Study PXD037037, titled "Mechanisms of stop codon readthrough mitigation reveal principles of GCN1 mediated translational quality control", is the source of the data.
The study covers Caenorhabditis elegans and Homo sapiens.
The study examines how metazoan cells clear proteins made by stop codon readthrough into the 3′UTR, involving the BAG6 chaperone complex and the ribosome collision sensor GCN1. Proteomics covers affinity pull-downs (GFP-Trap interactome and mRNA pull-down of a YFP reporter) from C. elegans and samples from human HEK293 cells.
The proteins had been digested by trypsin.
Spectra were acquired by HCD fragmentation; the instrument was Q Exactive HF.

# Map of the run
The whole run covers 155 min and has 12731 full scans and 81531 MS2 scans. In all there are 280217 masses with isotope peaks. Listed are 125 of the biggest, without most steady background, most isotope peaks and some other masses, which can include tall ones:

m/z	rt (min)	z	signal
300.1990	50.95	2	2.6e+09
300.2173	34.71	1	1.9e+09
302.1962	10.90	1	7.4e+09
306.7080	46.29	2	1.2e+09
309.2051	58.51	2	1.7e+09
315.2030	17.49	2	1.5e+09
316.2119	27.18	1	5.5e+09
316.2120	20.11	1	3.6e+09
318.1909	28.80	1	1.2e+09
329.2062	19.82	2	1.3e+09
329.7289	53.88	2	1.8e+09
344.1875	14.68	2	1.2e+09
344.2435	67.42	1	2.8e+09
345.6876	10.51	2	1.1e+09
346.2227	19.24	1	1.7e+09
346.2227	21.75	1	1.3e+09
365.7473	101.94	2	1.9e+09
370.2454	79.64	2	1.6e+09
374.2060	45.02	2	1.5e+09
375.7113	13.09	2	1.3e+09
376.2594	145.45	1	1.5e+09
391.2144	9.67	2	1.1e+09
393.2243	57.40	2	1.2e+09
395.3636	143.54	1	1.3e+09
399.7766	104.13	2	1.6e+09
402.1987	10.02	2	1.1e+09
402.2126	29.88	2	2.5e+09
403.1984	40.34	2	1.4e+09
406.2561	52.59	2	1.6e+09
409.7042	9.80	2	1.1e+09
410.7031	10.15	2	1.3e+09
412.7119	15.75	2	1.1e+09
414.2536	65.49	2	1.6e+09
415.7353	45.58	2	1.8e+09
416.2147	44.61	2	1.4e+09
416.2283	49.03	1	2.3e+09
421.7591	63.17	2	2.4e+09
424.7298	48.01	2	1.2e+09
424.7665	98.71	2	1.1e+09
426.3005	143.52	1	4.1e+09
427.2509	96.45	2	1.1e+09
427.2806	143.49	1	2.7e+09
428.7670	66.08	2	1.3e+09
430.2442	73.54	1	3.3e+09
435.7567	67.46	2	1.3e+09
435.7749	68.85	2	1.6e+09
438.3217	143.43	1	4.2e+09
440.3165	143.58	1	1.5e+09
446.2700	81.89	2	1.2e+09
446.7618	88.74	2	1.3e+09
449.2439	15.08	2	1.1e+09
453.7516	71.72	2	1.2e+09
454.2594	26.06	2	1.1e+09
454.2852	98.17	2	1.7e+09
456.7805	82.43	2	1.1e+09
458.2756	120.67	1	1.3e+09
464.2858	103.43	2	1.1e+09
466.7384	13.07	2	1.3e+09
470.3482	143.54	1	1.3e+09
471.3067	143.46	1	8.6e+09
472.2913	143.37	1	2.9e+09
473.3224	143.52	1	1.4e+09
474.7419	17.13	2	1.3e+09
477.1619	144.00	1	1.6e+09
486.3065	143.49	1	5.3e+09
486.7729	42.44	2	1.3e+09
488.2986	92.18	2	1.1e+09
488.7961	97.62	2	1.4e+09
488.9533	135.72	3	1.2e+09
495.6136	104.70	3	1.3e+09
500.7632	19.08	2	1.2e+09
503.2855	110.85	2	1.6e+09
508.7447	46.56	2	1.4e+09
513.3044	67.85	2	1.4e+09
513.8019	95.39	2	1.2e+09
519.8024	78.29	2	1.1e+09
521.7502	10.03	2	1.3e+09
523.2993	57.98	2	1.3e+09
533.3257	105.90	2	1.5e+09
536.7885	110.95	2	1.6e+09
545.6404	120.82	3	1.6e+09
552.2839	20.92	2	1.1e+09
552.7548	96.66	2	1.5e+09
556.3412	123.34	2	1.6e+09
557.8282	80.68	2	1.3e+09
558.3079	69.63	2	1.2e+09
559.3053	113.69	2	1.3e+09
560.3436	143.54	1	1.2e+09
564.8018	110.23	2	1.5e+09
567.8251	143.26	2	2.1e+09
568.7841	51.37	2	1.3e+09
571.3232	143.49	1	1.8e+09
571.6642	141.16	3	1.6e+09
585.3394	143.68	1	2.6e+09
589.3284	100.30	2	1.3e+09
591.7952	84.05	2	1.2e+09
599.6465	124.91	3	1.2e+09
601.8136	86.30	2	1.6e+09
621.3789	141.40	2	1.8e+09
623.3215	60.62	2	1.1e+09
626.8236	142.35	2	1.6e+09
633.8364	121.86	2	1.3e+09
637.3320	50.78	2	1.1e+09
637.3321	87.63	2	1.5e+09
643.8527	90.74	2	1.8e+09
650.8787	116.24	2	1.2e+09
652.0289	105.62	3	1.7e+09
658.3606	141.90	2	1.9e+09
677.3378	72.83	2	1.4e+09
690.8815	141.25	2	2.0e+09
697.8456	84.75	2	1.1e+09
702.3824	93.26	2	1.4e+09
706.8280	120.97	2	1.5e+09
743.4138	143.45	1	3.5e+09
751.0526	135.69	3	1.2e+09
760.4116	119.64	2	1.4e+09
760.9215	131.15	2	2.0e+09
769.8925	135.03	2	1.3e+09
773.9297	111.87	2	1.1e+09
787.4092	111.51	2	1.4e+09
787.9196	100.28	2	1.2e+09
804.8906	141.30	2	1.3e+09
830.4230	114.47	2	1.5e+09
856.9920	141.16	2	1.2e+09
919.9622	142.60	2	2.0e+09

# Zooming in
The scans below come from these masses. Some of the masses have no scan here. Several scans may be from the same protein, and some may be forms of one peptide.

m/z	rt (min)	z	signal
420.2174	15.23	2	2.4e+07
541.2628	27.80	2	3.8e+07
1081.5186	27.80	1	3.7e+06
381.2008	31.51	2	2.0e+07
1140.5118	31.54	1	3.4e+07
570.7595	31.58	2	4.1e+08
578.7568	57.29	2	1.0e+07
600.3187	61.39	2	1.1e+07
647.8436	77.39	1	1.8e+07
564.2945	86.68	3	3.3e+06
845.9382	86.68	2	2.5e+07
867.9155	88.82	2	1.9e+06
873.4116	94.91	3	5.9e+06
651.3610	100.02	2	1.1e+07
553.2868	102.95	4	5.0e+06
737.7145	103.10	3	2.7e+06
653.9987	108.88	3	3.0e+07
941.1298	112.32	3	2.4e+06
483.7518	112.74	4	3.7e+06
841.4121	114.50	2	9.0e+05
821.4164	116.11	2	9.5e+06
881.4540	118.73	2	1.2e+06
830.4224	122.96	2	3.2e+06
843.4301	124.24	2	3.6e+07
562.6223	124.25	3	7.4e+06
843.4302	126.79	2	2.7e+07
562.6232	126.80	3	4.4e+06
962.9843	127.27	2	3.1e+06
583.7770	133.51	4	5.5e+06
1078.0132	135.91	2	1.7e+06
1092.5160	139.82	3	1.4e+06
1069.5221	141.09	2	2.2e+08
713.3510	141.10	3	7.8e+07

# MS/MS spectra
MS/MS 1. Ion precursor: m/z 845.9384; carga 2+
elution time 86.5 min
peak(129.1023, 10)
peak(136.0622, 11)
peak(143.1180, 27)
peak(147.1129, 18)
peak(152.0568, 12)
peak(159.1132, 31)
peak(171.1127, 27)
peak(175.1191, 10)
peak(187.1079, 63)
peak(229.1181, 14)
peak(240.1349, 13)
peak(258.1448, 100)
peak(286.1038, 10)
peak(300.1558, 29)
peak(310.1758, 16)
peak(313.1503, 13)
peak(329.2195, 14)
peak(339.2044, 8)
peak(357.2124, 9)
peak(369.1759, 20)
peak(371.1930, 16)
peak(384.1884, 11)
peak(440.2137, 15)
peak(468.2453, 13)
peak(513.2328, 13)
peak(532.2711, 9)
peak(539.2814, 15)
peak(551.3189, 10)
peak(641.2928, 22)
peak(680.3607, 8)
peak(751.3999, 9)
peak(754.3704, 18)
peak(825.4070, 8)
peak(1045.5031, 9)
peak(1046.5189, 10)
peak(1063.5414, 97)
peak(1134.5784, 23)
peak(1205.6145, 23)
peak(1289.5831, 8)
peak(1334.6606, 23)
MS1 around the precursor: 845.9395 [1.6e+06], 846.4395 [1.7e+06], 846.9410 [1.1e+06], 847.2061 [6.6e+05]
Rank 1: SVAVEAAPSQAEQIYK 0.99
From: Nematode cuticle collagen N-terminal domain-containing protein (col-106, Q8MXT6)
Assignments:
ion	m/z
b3	258.14
y9	1063.54
b2	187.11
a2	159.11
internal-AVE	300.16
internal-VA	171.11
internal-VA-CO	143.12
y11	1205.61
y10	1134.58
y12	1334.66
internal-PSQAEQ	641.29
internal-EAAP	369.18
y1	147.11
internal-EQI	371.19
y2	310.18
b6-H2O	539.28
internal-VE	229.12
a4	329.22
internal-PSQ	313.15
b5-H2O	468.25
b3-H2O	240.13
internal-PSQAE	513.23
internal-APSQ	384.19
y1-H2O	129.10
y4	551.32
y9-NH3	1046.52
y6	751.40
b4	357.21
y9(2+)	532.27
y5	680.36
b4-H2O	339.20

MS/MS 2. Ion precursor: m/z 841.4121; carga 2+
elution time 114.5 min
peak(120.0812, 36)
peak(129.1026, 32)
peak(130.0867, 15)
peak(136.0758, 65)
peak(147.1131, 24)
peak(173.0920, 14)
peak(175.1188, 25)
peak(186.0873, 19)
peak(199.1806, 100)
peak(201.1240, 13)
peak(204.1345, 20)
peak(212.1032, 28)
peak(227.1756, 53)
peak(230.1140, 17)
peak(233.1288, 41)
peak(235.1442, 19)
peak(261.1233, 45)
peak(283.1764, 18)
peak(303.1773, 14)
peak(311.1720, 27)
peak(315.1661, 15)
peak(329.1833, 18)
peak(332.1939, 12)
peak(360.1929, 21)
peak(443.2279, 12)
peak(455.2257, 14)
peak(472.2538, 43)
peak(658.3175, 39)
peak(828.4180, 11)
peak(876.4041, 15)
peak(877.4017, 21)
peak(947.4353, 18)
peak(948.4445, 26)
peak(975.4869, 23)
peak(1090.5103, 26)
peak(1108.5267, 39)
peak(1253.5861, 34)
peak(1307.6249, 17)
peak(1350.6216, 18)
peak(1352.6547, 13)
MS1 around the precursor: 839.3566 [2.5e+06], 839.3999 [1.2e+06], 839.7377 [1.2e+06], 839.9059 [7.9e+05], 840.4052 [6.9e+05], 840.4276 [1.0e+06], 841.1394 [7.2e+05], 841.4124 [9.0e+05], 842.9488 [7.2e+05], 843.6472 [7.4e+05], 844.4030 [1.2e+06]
Rank 1: AGTVVYDFAVPEEQR selected as M+1 0.90
From: LiPid Depleted (lpd-9, Q22641)
Assignments:
ion	m/z
imm Y	136.08
y5	658.32
imm F	120.08
y10	1253.59
b3-H2O	212.10
b4-H2O	311.17
y9	1090.51
y1	175.12
y8	975.49
b4	329.18
b3	230.11
y2	303.18
y11	1352.65
y7	828.42

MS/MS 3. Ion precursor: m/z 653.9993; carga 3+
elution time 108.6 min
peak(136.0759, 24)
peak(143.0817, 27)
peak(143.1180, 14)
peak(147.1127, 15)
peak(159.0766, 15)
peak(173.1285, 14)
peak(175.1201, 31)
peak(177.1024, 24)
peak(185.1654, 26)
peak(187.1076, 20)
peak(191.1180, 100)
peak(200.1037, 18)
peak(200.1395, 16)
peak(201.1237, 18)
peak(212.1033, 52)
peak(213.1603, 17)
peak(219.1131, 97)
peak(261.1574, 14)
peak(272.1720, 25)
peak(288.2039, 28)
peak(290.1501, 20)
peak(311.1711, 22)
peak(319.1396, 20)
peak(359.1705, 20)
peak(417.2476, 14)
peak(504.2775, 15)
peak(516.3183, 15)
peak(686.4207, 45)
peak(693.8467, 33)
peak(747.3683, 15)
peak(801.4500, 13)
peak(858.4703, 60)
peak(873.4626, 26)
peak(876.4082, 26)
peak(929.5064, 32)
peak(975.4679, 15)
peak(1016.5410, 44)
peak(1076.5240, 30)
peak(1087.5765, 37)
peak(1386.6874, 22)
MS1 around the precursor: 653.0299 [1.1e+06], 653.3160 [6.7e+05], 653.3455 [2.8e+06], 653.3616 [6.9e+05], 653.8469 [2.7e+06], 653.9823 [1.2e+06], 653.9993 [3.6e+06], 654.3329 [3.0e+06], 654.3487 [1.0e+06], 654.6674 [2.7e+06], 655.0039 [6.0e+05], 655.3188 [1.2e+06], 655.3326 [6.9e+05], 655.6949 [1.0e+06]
Rank 1: AAGFNLPNVTVEDQGK(cm)NK 0.70
From: Small ribosomal subunit protein eS17 (rps-17, O01692), if the peptide is right
Assignments:
ion	m/z
y12(2+)	693.85
y9	1076.52
b2	143.08
y7	876.41
y12	1386.69
internal-PNV	311.17
internal-GFN	319.14
b3	200.10
y6	747.37
y4	504.28
y8	975.47
y1	147.11
y2	261.16

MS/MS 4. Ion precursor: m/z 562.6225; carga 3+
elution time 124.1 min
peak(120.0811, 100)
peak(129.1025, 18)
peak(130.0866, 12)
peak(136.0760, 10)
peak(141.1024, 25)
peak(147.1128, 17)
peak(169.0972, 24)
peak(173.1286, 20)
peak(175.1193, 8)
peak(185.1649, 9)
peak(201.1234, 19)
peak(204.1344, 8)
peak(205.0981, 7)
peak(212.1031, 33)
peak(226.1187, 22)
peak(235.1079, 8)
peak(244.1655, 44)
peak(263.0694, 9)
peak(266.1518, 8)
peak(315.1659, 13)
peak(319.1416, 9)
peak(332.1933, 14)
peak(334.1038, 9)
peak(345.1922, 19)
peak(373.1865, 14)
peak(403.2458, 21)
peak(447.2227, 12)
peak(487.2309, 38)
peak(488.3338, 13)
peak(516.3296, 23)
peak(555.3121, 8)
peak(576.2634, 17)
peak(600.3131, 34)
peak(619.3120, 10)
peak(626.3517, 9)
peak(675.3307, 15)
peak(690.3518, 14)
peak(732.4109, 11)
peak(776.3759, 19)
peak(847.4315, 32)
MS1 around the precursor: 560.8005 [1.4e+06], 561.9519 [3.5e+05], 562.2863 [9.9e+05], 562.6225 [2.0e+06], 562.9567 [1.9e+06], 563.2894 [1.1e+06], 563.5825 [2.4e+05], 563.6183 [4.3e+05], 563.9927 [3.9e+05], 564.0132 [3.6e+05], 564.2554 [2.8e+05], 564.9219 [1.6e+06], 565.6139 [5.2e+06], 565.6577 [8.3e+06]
Rank 1: (+26)-AAGFNLPNVTVEDQGK 0.90
From: Small ribosomal subunit protein eS17 (rps-17, O01692)
Assignments:
ion	m/z
imm F	120.08
b5	487.23
b6	600.31
internal-PN	212.10
a2	141.10
b2	169.10
b3	226.12
internal-VT-CO	173.13
a4	345.19
y7	776.38
internal-VT	201.12
y1-H2O	129.10
y1	147.11
y5	576.26
y6	675.33
y3	332.19
b4	373.19
y3-NH3	315.17
y1-NH3	130.09
y4	447.22
internal-GFN	319.14
y2	204.13
internal-GF	205.10

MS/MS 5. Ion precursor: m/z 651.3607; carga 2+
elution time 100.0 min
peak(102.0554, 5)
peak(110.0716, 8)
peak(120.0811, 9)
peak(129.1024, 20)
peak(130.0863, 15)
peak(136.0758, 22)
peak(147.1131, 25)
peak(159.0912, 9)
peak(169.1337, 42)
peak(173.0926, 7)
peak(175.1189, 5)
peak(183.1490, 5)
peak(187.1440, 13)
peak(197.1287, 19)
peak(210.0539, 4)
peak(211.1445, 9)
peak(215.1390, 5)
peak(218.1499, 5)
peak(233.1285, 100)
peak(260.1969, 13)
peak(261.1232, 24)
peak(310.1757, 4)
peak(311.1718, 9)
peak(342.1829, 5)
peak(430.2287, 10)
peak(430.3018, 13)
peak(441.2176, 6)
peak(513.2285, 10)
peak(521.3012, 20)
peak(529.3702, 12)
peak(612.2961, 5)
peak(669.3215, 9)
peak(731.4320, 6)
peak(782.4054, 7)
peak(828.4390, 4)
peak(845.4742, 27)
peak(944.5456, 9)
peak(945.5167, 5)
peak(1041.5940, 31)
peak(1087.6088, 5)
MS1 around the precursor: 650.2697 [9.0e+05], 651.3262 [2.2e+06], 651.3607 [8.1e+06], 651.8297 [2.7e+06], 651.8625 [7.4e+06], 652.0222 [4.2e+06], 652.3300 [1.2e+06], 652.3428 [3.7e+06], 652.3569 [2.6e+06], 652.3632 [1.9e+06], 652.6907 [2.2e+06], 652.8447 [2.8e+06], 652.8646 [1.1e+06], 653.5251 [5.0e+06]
Rank 1: PYPVNSDVGILK 0.99
From: Probable coatomer subunit delta (copd-1, Q09236)
Assignments:
ion	m/z
a2	233.13
internal-PV-CO	169.13
y10	1041.59
y8	845.47
y1	147.11
b2	261.12
imm Y	136.08
y1-H2O	129.10
y10(2+)	521.30
internal-PV	197.13
y1-NH3	130.09
y2	260.20
y4	430.30
y5	529.37
internal-PVNSD	513.23
y9	944.55
internal-PVN	311.17
y7	731.43
internal-PVNSDV	612.30
y8-NH3	828.44

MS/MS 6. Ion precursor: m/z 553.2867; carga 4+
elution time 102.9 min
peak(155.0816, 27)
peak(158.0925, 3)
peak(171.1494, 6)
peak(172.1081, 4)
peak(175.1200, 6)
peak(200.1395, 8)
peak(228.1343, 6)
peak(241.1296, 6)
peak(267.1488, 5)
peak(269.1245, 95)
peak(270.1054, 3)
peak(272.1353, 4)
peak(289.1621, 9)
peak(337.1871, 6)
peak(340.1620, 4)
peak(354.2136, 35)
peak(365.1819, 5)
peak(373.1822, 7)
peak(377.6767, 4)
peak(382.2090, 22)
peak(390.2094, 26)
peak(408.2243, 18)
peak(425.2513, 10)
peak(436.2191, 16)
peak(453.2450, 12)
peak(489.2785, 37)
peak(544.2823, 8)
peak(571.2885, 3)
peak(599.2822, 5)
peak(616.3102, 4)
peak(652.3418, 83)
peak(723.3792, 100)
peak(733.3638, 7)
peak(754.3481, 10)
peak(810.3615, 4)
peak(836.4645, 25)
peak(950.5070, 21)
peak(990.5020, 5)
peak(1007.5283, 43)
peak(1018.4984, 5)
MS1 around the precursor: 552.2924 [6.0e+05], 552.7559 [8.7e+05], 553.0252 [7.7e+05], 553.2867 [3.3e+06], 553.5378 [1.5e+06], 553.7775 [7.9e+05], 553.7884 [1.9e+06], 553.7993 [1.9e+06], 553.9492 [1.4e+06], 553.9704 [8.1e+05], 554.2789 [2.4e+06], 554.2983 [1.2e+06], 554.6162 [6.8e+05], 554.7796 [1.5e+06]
Rank 1: VVTTFGSHLSSLNLPEEHSR 0.60
From: Nucleoporin ndc-1 (npp-22, Q8I4N3), if the peptide is right
Assignments:
ion	m/z
y6	754.35
a2	171.15
y1	175.12
b19(2+)	1018.50
y6(2+)	377.68
y1-NH3	158.09

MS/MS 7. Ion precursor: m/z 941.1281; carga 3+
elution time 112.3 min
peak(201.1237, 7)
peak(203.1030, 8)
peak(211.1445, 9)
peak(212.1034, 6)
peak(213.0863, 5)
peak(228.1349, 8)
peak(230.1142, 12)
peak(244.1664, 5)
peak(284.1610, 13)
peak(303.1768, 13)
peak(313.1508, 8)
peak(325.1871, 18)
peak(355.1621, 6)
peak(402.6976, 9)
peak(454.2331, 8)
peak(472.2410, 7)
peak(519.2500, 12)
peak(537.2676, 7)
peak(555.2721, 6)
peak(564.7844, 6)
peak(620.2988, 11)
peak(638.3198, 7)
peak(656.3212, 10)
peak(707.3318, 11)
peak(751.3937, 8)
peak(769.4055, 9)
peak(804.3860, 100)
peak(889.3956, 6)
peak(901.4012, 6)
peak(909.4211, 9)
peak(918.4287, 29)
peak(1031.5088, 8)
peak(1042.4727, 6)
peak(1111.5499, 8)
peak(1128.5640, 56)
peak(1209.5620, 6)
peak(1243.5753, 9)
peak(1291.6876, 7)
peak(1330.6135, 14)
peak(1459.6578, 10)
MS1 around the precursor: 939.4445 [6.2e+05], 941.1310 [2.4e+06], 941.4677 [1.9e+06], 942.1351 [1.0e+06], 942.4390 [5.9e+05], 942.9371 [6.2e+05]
Rank 1: TTVSTTTIVGATTQESDPLNPSTSEQR 0.90
From: MFS domain-containing protein (C42C1.8, A3QMB7)
Assignments:
ion	m/z
y7	804.39
y10	1128.56
y8	918.43
internal-PLN	325.19
y12	1330.61
b3-H2O	284.16
y2	303.18
y4	519.25
internal-TQ	230.11
y6	707.33
y5	620.30
y13	1459.66
y7(2+)	402.70
y11	1243.58
internal-PL	211.14
b2	203.10
y9	1031.51
y10-NH3	1111.55
internal-LN	228.13
internal-TV	201.12
b5-H2O	472.24
y10(2+)	564.78
internal-NP	212.10
y8-NH3	901.40
internal-DP	213.09

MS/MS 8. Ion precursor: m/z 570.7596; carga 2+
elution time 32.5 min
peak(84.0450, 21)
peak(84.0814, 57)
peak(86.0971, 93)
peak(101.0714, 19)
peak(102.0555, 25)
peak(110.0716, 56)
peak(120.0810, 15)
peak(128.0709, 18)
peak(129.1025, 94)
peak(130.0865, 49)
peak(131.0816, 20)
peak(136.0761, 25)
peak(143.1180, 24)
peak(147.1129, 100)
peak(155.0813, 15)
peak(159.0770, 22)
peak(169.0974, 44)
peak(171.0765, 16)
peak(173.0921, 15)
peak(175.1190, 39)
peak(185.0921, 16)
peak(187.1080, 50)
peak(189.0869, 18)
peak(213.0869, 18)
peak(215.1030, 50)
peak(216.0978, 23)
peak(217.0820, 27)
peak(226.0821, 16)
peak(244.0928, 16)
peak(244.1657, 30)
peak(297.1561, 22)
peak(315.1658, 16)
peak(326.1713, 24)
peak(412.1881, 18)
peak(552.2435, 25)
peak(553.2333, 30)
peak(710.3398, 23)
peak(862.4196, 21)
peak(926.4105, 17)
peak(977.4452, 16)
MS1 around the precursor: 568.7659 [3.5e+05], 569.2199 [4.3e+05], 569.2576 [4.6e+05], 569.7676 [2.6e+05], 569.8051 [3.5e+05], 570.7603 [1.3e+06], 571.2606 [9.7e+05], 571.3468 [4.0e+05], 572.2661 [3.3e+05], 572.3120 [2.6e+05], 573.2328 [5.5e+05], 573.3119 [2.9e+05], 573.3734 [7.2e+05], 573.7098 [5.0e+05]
Rank 1: VDTDTSDM(ox)LK 0.90
From: Small ribosomal subunit protein eS17 (rps-17, O01692)
Assignments:
ion	m/z
y1	147.11
y1-H2O	129.10
imm L/I	86.10
imm K-NH3	84.08
b2	215.10
a2	187.11
y1-NH3	130.09
y6	710.34
y8-CH4SO	862.42
y8	926.41
y9-CH4SO	977.45

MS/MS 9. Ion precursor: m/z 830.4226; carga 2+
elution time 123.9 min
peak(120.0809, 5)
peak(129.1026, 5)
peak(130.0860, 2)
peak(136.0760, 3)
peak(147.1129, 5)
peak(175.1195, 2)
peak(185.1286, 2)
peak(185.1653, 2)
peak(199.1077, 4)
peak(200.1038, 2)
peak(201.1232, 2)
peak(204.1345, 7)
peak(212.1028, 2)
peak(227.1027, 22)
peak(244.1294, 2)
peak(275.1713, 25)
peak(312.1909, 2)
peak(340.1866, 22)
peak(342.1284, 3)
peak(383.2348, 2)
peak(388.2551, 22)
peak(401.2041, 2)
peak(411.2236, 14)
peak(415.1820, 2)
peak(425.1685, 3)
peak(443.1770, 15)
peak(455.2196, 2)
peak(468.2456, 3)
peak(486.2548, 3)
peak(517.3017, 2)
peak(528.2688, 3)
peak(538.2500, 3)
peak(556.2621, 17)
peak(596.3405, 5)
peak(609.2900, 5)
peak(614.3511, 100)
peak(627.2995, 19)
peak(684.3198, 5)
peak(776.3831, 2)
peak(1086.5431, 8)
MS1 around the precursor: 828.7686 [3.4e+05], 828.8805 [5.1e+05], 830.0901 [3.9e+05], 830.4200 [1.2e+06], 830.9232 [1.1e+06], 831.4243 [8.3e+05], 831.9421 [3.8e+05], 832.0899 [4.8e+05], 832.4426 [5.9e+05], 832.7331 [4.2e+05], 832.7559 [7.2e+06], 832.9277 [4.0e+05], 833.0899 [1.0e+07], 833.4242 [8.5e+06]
Relative to scan 4, this peptide measures about 26.02 Da lighter. Recurring here: scan 4's y1, y2 and y7. Shifted by that mass: scan 4's b3 to 200.10.
Rank 1: AAGFNLPNVTVEDQGK 0.90
From: Small ribosomal subunit protein eS17 (rps-17, O01692)
Assignments:
ion	m/z
y10	1086.54
y2	204.13
y1-H2O	129.10
imm F	120.08
y1	147.11
y1-NH3	130.09
y7	776.38
b3	200.10

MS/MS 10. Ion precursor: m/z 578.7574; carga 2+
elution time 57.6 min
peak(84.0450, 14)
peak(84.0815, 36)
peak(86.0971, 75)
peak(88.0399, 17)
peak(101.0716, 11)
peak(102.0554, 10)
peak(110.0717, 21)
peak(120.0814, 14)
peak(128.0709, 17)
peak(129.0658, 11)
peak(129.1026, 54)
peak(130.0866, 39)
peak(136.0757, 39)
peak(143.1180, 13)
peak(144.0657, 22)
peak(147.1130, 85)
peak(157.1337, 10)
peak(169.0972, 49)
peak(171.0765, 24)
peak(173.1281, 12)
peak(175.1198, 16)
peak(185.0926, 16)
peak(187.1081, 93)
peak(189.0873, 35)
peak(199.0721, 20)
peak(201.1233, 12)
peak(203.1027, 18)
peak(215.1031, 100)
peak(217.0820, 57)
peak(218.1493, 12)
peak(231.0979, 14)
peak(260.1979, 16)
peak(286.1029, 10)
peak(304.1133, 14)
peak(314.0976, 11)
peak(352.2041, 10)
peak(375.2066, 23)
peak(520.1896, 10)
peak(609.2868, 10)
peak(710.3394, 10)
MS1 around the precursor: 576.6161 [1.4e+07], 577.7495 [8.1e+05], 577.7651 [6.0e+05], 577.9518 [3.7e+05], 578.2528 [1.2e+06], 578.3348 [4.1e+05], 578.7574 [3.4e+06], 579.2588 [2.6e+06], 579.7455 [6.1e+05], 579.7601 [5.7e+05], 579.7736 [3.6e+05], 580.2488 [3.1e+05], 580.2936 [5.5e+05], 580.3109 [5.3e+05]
Rank 1: VDTDTSDM(diox)LK 0.35
From: Small ribosomal subunit protein eS17 (rps-17, O01692), if the peptide is right
Assignments:
ion	m/z
b2	215.10
a2	187.11
y1	147.11
imm L/I	86.10
y1-H2O	129.10
y1-NH3	130.09
imm K-NH3	84.08
imm D	88.04
y2	260.20
internal-DTS	304.11
internal-DTS-H2O	286.10

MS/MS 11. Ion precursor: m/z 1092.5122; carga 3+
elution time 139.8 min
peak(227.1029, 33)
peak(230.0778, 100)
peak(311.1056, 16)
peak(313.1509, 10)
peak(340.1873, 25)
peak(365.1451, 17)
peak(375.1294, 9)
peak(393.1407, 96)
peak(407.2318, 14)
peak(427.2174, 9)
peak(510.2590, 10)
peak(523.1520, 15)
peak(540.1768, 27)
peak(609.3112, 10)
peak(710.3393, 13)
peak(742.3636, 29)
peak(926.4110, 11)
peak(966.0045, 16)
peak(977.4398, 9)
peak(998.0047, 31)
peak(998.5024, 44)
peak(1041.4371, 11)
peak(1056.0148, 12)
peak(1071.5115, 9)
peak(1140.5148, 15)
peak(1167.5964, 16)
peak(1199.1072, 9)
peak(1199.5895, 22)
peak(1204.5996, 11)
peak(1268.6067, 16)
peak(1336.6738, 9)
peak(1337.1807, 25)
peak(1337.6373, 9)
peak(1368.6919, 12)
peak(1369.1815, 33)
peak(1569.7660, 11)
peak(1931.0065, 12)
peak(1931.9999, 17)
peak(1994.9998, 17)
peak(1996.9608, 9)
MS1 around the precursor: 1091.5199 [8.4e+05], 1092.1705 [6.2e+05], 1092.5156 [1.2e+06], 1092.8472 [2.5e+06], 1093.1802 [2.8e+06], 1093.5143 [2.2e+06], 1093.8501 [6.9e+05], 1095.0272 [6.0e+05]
Rank 1: DNYM(ox)PEISTVDPSQLTSIKVDTDTSDM(ox)LK 0.90
From: Small ribosomal subunit protein eS17 (rps-17, O01692)
Assignments:
ion	m/z
b2	230.08
b3	393.14
y18(2+) 13C	998.50
internal-PE	227.10
y18(2+)	998.00
b4	540.18
internal-PEI	340.19
y25-CH4SO(2+) 13C	1337.18
y18-CH4SO 13C	1932.00
y18	1995.00
a3	365.15
y11	1268.61
internal-YM(ox)	311.11
y18-CH4SO(2+)	966.00
b4-NH3	523.15
y10	1140.51
y3	407.23
y6	710.34
y18-CH4SO	1931.01
y25(2+)	1368.69
y9	1041.44
y8	926.41
y14	1569.77
internal-PSQ	313.15
b3-H2O	375.13
y9-CH4SO	977.44
y25-CH4SO(2+)	1336.67
y22(2+)	1199.11
internal-PEIS	427.22

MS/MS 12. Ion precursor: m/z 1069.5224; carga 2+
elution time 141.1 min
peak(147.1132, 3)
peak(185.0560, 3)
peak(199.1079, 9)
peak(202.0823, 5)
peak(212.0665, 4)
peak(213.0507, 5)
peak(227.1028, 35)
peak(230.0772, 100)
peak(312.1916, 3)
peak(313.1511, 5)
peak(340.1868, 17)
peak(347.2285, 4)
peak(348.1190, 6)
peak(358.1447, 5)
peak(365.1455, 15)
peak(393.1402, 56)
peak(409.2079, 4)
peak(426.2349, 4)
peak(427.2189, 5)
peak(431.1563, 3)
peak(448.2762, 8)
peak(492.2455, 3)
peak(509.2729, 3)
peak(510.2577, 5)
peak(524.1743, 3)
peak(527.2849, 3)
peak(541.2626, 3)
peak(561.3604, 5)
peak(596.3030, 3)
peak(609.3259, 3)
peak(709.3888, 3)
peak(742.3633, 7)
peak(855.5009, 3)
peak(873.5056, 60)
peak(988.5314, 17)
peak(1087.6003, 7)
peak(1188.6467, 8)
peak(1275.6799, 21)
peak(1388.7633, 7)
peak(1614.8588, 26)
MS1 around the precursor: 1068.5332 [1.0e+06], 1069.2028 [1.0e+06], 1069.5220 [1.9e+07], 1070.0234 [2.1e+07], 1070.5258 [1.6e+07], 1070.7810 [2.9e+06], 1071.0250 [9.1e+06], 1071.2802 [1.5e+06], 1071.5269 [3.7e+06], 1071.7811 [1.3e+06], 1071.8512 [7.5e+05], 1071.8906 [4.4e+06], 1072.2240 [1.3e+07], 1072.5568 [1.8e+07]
Rank 1: DNYMPEISTVDPSQLTSIK 0.99
From: Small ribosomal subunit protein eS17 (rps-17, O01692)
Assignments:
ion	m/z
b2	230.08
y8	873.51
b3	393.14
internal-PE	227.10
y15	1614.86
y12	1275.68
y9	988.53
internal-PEI	340.19
a3	365.15
internal-PE-CO	199.11
y11	1188.65
y4	448.28
y13	1388.76
y10	1087.60
a2	202.08
y5	561.36
internal-PEIS	427.22
internal-PSQ	313.15
b2-NH3	213.05
internal-MPE	358.14
b2-H2O	212.07
y3	347.23
internal-PSQL	426.23
y8-H2O	855.50
internal-PSQLT	527.28
y1	147.11

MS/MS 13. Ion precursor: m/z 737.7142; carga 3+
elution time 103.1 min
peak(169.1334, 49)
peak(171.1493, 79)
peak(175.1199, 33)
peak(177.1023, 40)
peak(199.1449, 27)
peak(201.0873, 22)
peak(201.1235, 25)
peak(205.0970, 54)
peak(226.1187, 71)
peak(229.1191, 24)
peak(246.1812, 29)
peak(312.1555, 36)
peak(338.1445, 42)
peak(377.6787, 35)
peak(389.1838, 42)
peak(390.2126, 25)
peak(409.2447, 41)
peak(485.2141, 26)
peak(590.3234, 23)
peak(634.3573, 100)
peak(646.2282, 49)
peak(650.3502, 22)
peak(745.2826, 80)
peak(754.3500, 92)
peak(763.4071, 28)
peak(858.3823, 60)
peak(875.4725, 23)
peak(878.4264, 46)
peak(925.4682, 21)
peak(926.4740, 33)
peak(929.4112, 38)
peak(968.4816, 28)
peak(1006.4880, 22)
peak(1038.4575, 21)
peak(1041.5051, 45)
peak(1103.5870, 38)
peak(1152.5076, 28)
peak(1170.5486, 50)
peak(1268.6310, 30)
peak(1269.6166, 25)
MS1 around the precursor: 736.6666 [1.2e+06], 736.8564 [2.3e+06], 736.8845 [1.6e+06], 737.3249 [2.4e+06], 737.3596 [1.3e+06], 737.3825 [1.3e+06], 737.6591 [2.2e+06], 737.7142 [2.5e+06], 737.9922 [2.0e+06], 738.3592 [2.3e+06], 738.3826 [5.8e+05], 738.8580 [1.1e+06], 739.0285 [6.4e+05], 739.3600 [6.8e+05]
Rank 1: VVTTFGSHLSSLNLPEEHSR selected as M+1 0.60
From: Nucleoporin ndc-1 (npp-22, Q8I4N3), if the peptide is right
Assignments:
ion	m/z
y6	754.35
a2	171.15
y6(2+)	377.68
y1	175.12
y11	1268.63
b2	199.14

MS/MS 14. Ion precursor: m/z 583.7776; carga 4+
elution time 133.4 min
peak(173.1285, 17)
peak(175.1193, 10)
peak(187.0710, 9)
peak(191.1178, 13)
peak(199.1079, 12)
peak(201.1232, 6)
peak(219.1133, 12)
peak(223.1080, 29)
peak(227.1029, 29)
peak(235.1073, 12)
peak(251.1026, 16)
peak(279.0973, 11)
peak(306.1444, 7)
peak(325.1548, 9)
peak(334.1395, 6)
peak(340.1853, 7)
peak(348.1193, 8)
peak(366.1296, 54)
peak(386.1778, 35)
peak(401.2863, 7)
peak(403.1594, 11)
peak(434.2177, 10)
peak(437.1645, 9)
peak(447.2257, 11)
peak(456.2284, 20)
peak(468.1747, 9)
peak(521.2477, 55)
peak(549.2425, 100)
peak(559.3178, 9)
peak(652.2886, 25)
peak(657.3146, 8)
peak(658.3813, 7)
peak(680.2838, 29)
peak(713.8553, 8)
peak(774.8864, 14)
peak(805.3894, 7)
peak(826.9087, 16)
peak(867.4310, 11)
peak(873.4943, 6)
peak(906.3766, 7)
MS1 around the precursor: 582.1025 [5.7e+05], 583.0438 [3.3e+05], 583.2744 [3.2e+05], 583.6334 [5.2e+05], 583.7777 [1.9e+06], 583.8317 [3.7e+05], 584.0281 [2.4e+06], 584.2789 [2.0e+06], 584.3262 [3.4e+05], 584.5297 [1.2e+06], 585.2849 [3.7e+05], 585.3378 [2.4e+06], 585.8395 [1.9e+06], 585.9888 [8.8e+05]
Rank 1: RDNYMPEISTVDPSQLTSIK with a calcium ion in place of two protons (+37.947 Da) (unlocalised) 0.40
From: Small ribosomal subunit protein eS17 (rps-17, O01692), if the peptide is right
Assignments:
ion	m/z
b4	549.24
a4	521.25
b3	386.18
b5	680.28
a5	652.29
y15(2+)	826.91
y13(2+)	713.86
y12(2+)	657.31
b7	906.38
internal-PEI	340.19
y8	873.49

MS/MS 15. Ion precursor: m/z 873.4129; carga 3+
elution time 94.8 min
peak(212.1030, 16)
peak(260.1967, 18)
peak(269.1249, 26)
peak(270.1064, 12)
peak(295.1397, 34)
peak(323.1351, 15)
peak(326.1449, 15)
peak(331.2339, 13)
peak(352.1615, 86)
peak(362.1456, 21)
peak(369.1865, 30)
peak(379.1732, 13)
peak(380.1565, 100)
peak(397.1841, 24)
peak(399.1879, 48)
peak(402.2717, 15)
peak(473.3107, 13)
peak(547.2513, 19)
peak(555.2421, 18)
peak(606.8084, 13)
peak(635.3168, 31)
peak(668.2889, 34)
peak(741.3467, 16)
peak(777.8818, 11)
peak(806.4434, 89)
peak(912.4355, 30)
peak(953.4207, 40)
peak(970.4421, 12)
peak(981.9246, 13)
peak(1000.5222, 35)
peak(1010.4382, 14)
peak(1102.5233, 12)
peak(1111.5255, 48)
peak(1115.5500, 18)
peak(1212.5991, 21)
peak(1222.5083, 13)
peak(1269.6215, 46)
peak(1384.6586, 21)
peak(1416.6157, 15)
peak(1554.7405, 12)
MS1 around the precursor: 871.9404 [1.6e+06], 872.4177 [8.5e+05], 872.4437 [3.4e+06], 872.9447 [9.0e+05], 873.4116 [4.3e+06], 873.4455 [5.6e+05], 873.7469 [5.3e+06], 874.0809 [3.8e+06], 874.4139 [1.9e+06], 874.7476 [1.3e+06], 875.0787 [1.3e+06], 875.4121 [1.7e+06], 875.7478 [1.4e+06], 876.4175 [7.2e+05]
Rank 1: GPNGAP(ox)GLDGPDGLDGPDGHP(ox)GYAAAIK 0.70
From: Nematode cuticle collagen N-terminal domain-containing protein (col-106, Q8MXT6), if the peptide is right
Assignments:
ion	m/z
b5-NH3	380.16
y8	806.44
internal-P(ox)GLD	399.19
y23(2+)	1111.53
y13	1269.62
y10	1000.52
y13(2+)	635.32
a5	369.19
y19(2+)	912.44
b3	269.12
b5	397.18
y14	1384.66
y12	1212.60
internal-P(ox)GYAAA	547.25
y11	1115.55
internal-PDGLDG	555.24
y2	260.20
internal-PN	212.10
y4	402.27
b4	326.14
b5-H2O	379.17
y12(2+)	606.81
y3	331.23
y5	473.31
internal-DGP	270.11
y16	1554.74
y23-H2O(2+)	1102.52
y16(2+)	777.88

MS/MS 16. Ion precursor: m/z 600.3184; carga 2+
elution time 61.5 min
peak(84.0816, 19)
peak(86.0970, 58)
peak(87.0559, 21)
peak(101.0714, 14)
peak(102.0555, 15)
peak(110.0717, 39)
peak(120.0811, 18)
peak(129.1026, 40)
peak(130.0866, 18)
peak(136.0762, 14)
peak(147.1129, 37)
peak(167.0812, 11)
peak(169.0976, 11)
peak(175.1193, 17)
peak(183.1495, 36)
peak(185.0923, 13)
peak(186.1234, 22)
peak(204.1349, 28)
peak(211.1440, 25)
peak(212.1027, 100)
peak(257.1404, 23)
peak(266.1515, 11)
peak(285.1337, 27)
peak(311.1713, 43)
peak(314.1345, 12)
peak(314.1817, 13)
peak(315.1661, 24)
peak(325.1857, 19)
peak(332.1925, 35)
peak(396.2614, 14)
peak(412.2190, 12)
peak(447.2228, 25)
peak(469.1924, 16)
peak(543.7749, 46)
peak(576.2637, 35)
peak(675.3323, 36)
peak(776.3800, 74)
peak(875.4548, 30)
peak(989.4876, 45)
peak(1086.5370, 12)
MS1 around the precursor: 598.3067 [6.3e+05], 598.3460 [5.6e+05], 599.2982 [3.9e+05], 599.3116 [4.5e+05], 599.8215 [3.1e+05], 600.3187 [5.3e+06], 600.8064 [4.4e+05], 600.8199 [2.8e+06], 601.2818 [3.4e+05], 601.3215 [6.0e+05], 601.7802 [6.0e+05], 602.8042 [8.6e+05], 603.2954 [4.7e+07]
Relative to scan 9, this peptide measures about 460.21 Da lighter. Recurring here: that scan's y1, y2, y7 and y10.
Rank 1: LPNVTVEDQGK 0.99
From: Small ribosomal subunit protein eS17 (rps-17, O01692)
Assignments:
ion	m/z
internal-PN	212.10
y7	776.38
imm L/I	86.10
y10(2+)	543.77
y9	989.49
internal-PNV	311.17
y1-H2O	129.10
y1	147.11
y6	675.33
a2	183.15
y3	332.19
y5	576.26
y8	875.45
y2	204.13
b2	211.14
y4	447.22
y3-NH3	315.17
y2-H2O	186.12
imm N	87.06
imm K-NH3	84.08
b3	325.19
y1-NH3	130.09
imm E	102.06
imm Q	101.07
y3-H2O	314.18
y10	1086.54
internal-PNVT	412.22

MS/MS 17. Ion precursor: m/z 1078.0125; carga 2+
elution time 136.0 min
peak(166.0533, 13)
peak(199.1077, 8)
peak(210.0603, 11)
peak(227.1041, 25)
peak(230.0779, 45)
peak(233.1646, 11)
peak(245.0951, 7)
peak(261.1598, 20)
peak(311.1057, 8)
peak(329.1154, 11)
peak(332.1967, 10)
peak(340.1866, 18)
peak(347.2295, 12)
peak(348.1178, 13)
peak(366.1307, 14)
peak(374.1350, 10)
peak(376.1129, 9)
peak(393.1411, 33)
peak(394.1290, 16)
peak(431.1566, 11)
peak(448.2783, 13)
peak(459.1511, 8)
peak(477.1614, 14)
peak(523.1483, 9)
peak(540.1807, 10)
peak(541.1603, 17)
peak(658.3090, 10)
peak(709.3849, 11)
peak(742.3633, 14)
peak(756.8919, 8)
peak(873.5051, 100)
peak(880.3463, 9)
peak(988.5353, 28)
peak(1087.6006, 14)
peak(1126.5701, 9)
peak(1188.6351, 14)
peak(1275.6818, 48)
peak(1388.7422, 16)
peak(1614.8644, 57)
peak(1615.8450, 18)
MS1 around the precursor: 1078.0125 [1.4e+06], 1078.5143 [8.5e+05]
Against scan 12, the neutral mass is about 16.98 Da heavier. Shared peaks include that scan's y3, y4, y8, y9, y10, y12 and y15.
Rank 1: DN(deam)YM(ox)PEISTVDPSQLTSIK 0.70
From: Small ribosomal subunit protein eS17 (rps-17, O01692), if the peptide is right
Assignments:
ion	m/z
y8	873.51
y15	1614.86
y12	1275.68
y9	988.54
internal-PE	227.10
internal-PEI	340.19
b4	541.16
b3	394.13
a3	366.13
b4-CH4SO	477.16
y10	1087.60
y4	448.28
y3	347.23
b4-H2O	523.15
b7	880.35
b3-H2O	376.11
internal-PE-CO	199.11
internal-YM(ox)	311.11
internal-M(ox)P	245.10

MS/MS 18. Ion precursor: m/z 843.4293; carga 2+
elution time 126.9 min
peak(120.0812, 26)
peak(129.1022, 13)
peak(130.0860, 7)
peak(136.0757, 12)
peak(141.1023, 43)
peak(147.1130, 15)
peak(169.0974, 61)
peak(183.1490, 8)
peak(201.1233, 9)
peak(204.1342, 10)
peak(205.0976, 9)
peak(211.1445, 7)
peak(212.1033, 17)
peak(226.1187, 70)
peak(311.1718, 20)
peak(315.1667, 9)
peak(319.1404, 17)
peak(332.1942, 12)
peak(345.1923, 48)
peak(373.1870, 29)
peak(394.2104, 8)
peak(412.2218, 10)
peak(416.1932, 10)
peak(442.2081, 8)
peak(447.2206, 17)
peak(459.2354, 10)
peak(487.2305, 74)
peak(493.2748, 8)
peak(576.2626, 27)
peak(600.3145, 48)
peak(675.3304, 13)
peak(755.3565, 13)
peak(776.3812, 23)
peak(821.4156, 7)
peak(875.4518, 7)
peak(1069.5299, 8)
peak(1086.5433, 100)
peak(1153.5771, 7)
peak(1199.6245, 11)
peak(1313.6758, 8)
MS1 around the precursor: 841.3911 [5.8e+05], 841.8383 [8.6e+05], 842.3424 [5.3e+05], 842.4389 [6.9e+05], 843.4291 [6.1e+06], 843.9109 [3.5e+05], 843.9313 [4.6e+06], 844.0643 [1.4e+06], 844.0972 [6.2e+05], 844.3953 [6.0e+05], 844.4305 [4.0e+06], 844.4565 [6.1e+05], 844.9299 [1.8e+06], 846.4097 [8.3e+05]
The same neutral mass as scan 4, in a different charge state, but 3 min later. The peaks in common include that scan's b6, y1, y2, y3, y4, y5, y6 and y7.
Rank 1: (+26)-AAGFNLPNVTVEDQGK 0.90
From: Small ribosomal subunit protein eS17 (rps-17, O01692)
Assignments:
ion	m/z
y10	1086.54
b5	487.23
b3	226.12
b2	169.10
a4	345.19
b6	600.31
a2	141.10
b4	373.19
y5	576.26
imm F	120.08
y7	776.38
internal-PNV	311.17
internal-GFN	319.14
internal-PN	212.10
y4	447.22
y1	147.11
y1-H2O	129.10
y6	675.33
y3	332.19
y11	1199.62
a5	459.24
y2	204.13
internal-PNVT	412.22
y3-NH3	315.17
internal-VT	201.12
internal-GF	205.10
y12	1313.68
internal-LP-CO	183.15
y1-NH3	130.09
y8	875.45
internal-LP	211.14

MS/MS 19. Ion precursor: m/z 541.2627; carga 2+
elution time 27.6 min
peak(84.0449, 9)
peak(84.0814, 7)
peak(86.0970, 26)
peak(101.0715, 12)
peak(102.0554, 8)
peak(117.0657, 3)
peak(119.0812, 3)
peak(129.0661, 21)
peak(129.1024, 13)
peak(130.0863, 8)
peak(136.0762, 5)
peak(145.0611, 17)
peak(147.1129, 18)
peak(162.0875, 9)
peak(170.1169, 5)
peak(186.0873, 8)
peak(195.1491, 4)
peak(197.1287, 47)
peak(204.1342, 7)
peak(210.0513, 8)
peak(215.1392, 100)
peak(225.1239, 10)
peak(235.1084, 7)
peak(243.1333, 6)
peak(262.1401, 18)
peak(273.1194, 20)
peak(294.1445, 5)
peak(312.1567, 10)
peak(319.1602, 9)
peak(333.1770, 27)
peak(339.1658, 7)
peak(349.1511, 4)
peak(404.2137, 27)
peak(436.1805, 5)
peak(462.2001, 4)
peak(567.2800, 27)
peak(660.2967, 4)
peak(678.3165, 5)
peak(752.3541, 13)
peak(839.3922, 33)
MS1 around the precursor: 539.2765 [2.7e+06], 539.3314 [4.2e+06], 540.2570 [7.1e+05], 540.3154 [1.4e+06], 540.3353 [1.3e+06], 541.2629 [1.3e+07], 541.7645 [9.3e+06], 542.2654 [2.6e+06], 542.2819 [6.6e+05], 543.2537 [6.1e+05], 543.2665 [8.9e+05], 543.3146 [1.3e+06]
Rank 1: EISGQYAADK 0.99
From: Translocon-associated protein subunit gamma (trap-3, Q95XS1)
Assignments:
ion	m/z
a2	215.14
y8	839.39
y5	567.28
y3	333.18
y4	404.21
imm L/I	86.10
internal-SGQ	273.12
y1	147.11
y2	262.14
internal-SG	145.06
y7	752.35
y1-H2O	129.10
imm Q	101.07
b2-H2O	225.12
b3-H2O	312.16
imm E-H2O	84.04
a1	102.06
internal-GQ	186.09
y1-NH3	130.09
imm K-NH3	84.08
internal-YA	235.11
y6-H2O(2+)	339.17
b2	243.13
b6	678.32
internal-SGQY	436.18
imm Y	136.08
internal-GQY	349.15
b6-H2O	660.30
internal-SG-CO	117.07

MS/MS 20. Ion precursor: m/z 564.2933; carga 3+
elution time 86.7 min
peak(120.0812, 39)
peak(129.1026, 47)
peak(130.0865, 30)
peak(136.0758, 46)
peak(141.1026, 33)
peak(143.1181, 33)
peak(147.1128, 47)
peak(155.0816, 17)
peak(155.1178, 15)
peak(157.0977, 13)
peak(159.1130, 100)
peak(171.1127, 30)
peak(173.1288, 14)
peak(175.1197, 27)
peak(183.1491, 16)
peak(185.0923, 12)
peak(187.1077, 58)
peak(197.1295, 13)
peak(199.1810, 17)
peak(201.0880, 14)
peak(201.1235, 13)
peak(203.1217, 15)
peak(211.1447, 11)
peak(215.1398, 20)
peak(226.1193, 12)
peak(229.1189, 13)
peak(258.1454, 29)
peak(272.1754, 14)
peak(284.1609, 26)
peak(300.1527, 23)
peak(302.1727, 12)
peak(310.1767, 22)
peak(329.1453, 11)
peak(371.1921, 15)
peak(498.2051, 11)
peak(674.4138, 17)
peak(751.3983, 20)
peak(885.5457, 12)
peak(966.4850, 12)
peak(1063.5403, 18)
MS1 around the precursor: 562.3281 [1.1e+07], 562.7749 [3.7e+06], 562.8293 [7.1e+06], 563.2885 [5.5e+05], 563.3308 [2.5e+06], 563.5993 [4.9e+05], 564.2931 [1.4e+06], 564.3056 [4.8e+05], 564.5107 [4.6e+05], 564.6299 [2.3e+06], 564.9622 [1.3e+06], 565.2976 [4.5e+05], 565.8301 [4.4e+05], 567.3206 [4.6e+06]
The same neutral mass as scan 1, in a different charge state and at about the same time. Shared peaks include scan 1's b2, b3, y1, y2, y6 and y9.
Rank 1: SVAVEAAPSQAEQIYK 0.90
From: Nematode cuticle collagen N-terminal domain-containing protein (col-106, Q8MXT6)
Assignments:
ion	m/z
a2	159.11
b2	187.11
y1	147.11
y1-H2O	129.10
imm Y	136.08
internal-VA-CO	143.12
internal-VA	171.11
y1-NH3	130.09
b3	258.15
internal-AVE	300.15
y2	310.18
y6	751.40
y9	1063.54
internal-EQI	371.19
internal-EA	201.09
internal-VE	229.12
internal-VE-CO	201.12
internal-PS-CO	157.10
internal-PS	185.09
y8	966.49
internal-QAE	329.15

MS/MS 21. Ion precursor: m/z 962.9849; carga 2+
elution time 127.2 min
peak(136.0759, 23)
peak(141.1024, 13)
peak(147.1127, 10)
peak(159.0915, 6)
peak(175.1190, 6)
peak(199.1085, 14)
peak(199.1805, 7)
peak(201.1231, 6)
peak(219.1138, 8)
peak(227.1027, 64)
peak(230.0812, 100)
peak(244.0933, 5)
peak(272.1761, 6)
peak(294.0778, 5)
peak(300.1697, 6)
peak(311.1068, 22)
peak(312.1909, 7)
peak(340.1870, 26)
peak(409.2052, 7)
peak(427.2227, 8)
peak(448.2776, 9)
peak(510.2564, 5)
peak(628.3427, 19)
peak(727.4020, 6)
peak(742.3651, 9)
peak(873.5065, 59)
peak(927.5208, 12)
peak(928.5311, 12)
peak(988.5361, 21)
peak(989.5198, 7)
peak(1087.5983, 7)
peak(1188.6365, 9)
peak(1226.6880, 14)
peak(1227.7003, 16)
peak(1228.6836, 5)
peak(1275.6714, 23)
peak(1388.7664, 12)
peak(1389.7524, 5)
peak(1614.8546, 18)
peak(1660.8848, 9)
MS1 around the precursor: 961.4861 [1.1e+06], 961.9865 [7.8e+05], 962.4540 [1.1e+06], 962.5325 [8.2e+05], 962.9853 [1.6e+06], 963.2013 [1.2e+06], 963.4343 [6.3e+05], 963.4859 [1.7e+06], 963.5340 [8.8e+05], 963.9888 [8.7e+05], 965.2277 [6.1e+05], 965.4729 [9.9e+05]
Compared with scan 12, this peptide measures about 213.07 Da lighter. Recurring here: that scan's y4, y8, y9, y10, y11, y12, y13 and y15.
Rank 1: YM(ox)PEISTVDPSQLTSIK 0.99
From: Small ribosomal subunit protein eS17 (rps-17, O01692)
Assignments:
ion	m/z
y8	873.51
internal-PEI	340.19
y12	1275.67
imm Y	136.08
b2	311.11
y9	988.54
y15	1614.85
y13	1388.77
y1	147.11
y11	1188.64
y4	448.28
y10	1087.60

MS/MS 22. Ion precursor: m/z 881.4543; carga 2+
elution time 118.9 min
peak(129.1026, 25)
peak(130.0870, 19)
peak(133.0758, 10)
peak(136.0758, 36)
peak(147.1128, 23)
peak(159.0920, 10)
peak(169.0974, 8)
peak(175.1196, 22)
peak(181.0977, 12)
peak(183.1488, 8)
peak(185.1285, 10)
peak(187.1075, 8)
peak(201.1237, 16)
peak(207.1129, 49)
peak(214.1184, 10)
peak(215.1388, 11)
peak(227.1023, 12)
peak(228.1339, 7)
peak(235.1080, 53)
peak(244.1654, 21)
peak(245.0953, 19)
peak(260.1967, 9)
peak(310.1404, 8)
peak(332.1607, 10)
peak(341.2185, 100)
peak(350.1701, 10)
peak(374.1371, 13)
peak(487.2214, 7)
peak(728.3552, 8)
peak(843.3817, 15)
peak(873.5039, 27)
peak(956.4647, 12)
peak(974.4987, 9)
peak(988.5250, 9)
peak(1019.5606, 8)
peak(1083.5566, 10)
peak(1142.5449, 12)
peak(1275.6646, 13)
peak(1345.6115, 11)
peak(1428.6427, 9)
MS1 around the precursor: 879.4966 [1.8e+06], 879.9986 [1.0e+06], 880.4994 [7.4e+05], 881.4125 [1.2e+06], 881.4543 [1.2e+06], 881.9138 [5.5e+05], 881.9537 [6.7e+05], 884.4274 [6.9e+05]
Relative to scan 21, this peptide measures about 163.06 Da lighter. Shared peaks include that scan's y1, y8 and y9.
Rank 1: M(ox)PEISTVDPSQLTSIK 0.70; or MP(ox)EISTVDPSQLTSIK 0.20
The doubt is over which residue is modified.
From: Small ribosomal subunit protein eS17 (rps-17, O01692)
Assignments (first sequence):
ion	m/z
y8	873.50
y1-H2O	129.10
y1	147.11
b2	245.10
y1-NH3	130.09
b3	374.14
b2-CH4SO	181.10
y2	260.20
y9	988.53
b3-CH4SO	310.14
b4	487.22

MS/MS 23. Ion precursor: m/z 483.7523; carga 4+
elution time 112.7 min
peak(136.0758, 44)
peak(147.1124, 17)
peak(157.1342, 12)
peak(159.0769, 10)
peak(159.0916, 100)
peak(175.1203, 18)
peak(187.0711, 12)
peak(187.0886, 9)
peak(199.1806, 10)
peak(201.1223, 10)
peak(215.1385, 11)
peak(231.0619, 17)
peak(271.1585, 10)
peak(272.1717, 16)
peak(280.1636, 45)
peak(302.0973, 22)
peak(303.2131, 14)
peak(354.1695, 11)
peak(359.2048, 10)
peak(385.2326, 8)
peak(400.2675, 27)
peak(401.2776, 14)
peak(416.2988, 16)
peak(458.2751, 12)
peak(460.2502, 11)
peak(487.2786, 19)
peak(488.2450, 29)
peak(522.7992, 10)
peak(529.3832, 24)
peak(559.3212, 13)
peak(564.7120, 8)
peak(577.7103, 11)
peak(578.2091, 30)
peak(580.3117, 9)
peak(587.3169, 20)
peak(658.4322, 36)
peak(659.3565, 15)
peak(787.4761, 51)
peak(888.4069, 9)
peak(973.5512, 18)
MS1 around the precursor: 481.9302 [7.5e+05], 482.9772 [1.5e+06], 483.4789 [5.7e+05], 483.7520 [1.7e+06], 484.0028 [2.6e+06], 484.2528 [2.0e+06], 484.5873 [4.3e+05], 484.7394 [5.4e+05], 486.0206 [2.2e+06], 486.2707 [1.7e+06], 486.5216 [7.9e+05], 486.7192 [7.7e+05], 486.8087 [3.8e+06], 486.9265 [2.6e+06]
Rank 1: TTREVADDAWEELLRK 0.99
From: Nematode cuticle collagen N-terminal domain-containing protein (col-106, Q8MXT6)
Assignments:
ion	m/z
imm W	159.09
y6	787.48
y5	658.43
b4	488.25
y4	529.38
internal-ADD	302.10
b5	587.32
y7(2+)	487.28
y7	973.55
internal-DD	231.06
y1	147.11
y3	416.30
y2	303.21
a5	559.32
internal-AD	187.07
a4	460.25
internal-AD-CO	159.08
b3	359.20
y8(2+)	522.80
y9(2+)	580.31
b8	888.41
y6-H2O(2+)	385.23

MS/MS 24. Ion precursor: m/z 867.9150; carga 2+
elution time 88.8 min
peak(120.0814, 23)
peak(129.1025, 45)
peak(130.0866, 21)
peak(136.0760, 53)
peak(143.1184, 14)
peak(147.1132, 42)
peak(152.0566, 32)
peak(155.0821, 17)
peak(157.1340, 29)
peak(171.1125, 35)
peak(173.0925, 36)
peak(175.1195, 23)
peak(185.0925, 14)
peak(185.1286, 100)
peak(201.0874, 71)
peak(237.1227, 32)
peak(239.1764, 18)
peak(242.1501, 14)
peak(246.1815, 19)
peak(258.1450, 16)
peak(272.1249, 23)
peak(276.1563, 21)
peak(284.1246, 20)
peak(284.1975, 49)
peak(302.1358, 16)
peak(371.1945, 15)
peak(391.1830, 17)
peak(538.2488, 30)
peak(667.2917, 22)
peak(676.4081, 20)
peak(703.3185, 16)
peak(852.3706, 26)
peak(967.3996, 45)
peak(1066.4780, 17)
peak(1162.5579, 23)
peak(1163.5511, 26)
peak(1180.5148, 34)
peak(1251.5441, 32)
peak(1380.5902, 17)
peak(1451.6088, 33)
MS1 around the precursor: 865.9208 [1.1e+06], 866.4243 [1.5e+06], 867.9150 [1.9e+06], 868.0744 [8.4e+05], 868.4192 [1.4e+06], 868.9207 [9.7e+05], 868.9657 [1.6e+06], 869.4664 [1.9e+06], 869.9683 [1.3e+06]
Rank 1: IAVAEANVDNAEFDEK 0.99
From: Helicase ssl-1 (ssl-1, Q9NEL2)
Assignments:
ion	m/z
b2	185.13
internal-AE	201.09
b3	284.20
y1-H2O	129.10
y8	967.40
y1	147.11
internal-AE-CO	173.09
internal-AV	171.11
y10	1180.51
y13	1451.61
y11	1251.54
y4	538.25
a2	157.13
y7	852.37
imm F	120.08
internal-AEA	272.12
y5	667.29
y1-NH3	130.09
y2	276.16
y3	391.18
y12	1380.59
y9	1066.48
y2-H2O	258.15
internal-AVAE	371.19
internal-AV-CO	143.12
internal-AVA	242.15

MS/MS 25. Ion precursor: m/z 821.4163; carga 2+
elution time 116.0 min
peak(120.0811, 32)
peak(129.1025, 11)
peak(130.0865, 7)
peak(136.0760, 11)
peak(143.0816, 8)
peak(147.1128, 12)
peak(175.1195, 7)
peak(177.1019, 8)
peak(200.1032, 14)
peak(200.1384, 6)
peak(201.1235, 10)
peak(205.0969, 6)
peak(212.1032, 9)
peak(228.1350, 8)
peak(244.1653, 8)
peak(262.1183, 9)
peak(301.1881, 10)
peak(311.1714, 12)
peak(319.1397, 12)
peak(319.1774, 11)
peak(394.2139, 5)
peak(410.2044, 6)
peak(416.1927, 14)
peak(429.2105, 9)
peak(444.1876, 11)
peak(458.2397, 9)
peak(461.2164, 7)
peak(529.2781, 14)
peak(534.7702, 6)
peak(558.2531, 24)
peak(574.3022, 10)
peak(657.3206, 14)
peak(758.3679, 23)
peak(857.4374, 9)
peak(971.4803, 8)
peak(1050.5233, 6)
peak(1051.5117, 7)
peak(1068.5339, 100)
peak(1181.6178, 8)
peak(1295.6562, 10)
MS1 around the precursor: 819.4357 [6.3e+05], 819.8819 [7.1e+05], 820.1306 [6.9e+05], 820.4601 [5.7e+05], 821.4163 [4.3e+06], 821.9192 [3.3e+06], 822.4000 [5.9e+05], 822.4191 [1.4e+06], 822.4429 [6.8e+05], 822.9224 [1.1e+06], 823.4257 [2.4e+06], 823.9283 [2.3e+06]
Compared with scan 9, this peptide measures about 18.01 Da lighter. The peaks in common include scan 9's b3 and y1. Moved by the same mass: that scan's y7 to 758.37, y10 to 1068.53.
Rank 1: AAGFNLPNVTVED(-h2o)QGK 0.85
From: Small ribosomal subunit protein eS17 (rps-17, O01692)
Assignments:
ion	m/z
y10	1068.53
imm F	120.08
y5	558.25
y7	758.37
b3	200.10
y6	657.32
internal-GFN	319.14
y1	147.11
internal-PNV	311.17
y1-H2O	129.10
b5-NH3	444.19
internal-VT	201.12
y12	1295.66
b6	574.30
internal-PN	212.10
y4	429.21
internal-FN	262.12
y8	857.44
y11	1181.62
internal-NL	228.14
b2	143.08
internal-GF-CO	177.10
y9	971.48
y10-NH3	1051.51
b5	461.22
y1-NH3	130.09
y10-H2O	1050.52
y10(2+)	534.77
internal-GF	205.10
internal-NL-CO	200.14

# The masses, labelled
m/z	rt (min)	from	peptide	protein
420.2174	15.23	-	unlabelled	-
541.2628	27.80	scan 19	EISGQYAADK	trap-3
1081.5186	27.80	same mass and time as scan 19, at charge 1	EISGQYAADK	trap-3
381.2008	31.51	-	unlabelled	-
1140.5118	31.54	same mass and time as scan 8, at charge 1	VDTDTSDM(ox)LK	rps-17
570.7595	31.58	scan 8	VDTDTSDM(ox)LK	rps-17
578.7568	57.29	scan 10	VDTDTSDM(diox)LK (only a guess)	rps-17, if the peptide is right
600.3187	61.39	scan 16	LPNVTVEDQGK	rps-17
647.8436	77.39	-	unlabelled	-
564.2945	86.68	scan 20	SVAVEAAPSQAEQIYK	col-106
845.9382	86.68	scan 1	SVAVEAAPSQAEQIYK	col-106
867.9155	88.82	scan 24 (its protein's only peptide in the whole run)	IAVAEANVDNAEFDEK	ssl-1 (rests on one peptide)
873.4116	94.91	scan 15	GPNGAP(ox)GLDGPDGLDGPDGHP(ox)GYAAAIK (uncertain)	col-106, if the peptide is right
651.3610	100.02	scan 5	PYPVNSDVGILK	copd-1
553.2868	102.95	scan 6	VVTTFGSHLSSLNLPEEHSR (uncertain)	npp-22, if the peptide is right
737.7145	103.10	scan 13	VVTTFGSHLSSLNLPEEHSR selected as M+1 (uncertain)	npp-22, if the peptide is right
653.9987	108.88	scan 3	AAGFNLPNVTVEDQGK(cm)NK (uncertain)	rps-17, if the peptide is right
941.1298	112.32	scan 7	TTVSTTTIVGATTQESDPLNPSTSEQR	C42C1.8
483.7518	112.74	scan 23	TTREVADDAWEELLRK	col-106
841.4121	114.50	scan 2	AGTVVYDFAVPEEQR selected as M+1	lpd-9
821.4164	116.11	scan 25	AAGFNLPNVTVED(-h2o)QGK	rps-17
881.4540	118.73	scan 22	M(ox)PEISTVDPSQLTSIK (site uncertain)	rps-17
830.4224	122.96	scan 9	AAGFNLPNVTVEDQGK	rps-17
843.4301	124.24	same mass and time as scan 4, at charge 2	(+26)-AAGFNLPNVTVEDQGK	rps-17
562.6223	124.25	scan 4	(+26)-AAGFNLPNVTVEDQGK	rps-17
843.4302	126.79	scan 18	(+26)-AAGFNLPNVTVEDQGK	rps-17
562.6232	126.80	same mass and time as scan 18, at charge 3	(+26)-AAGFNLPNVTVEDQGK	rps-17
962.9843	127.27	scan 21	YM(ox)PEISTVDPSQLTSIK	rps-17
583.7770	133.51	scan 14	RDNYMPEISTVDPSQLTSIK + a calcium ion in place of two protons (+37.947 Da) (site open) (only a guess)	rps-17, if the peptide is right
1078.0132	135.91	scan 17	DN(deam)YM(ox)PEISTVDPSQLTSIK (uncertain)	rps-17, if the peptide is right
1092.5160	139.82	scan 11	DNYM(ox)PEISTVDPSQLTSIKVDTDTSDM(ox)LK	rps-17
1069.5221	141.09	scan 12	DNYMPEISTVDPSQLTSIK	rps-17
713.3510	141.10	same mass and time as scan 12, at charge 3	DNYMPEISTVDPSQLTSIK	rps-17

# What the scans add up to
- Scans 1, 20 and 23: 2 peptides of Nematode cuticle collagen N-terminal domain-containing protein (col-106, Q8MXT6). These scans cover residues 43-58 and 279-294 of its 296 residues. Scan 15 may belong here too.
- Scans 4, 8, 9, 11, 12, 16, 18, 21, 22 and 25: 7 peptides of Small ribosomal subunit protein eS17 (rps-17, O01692). These scans cover residues 82-126 of its 130 residues. Scans 3, 10, 14 and 17 may belong here too.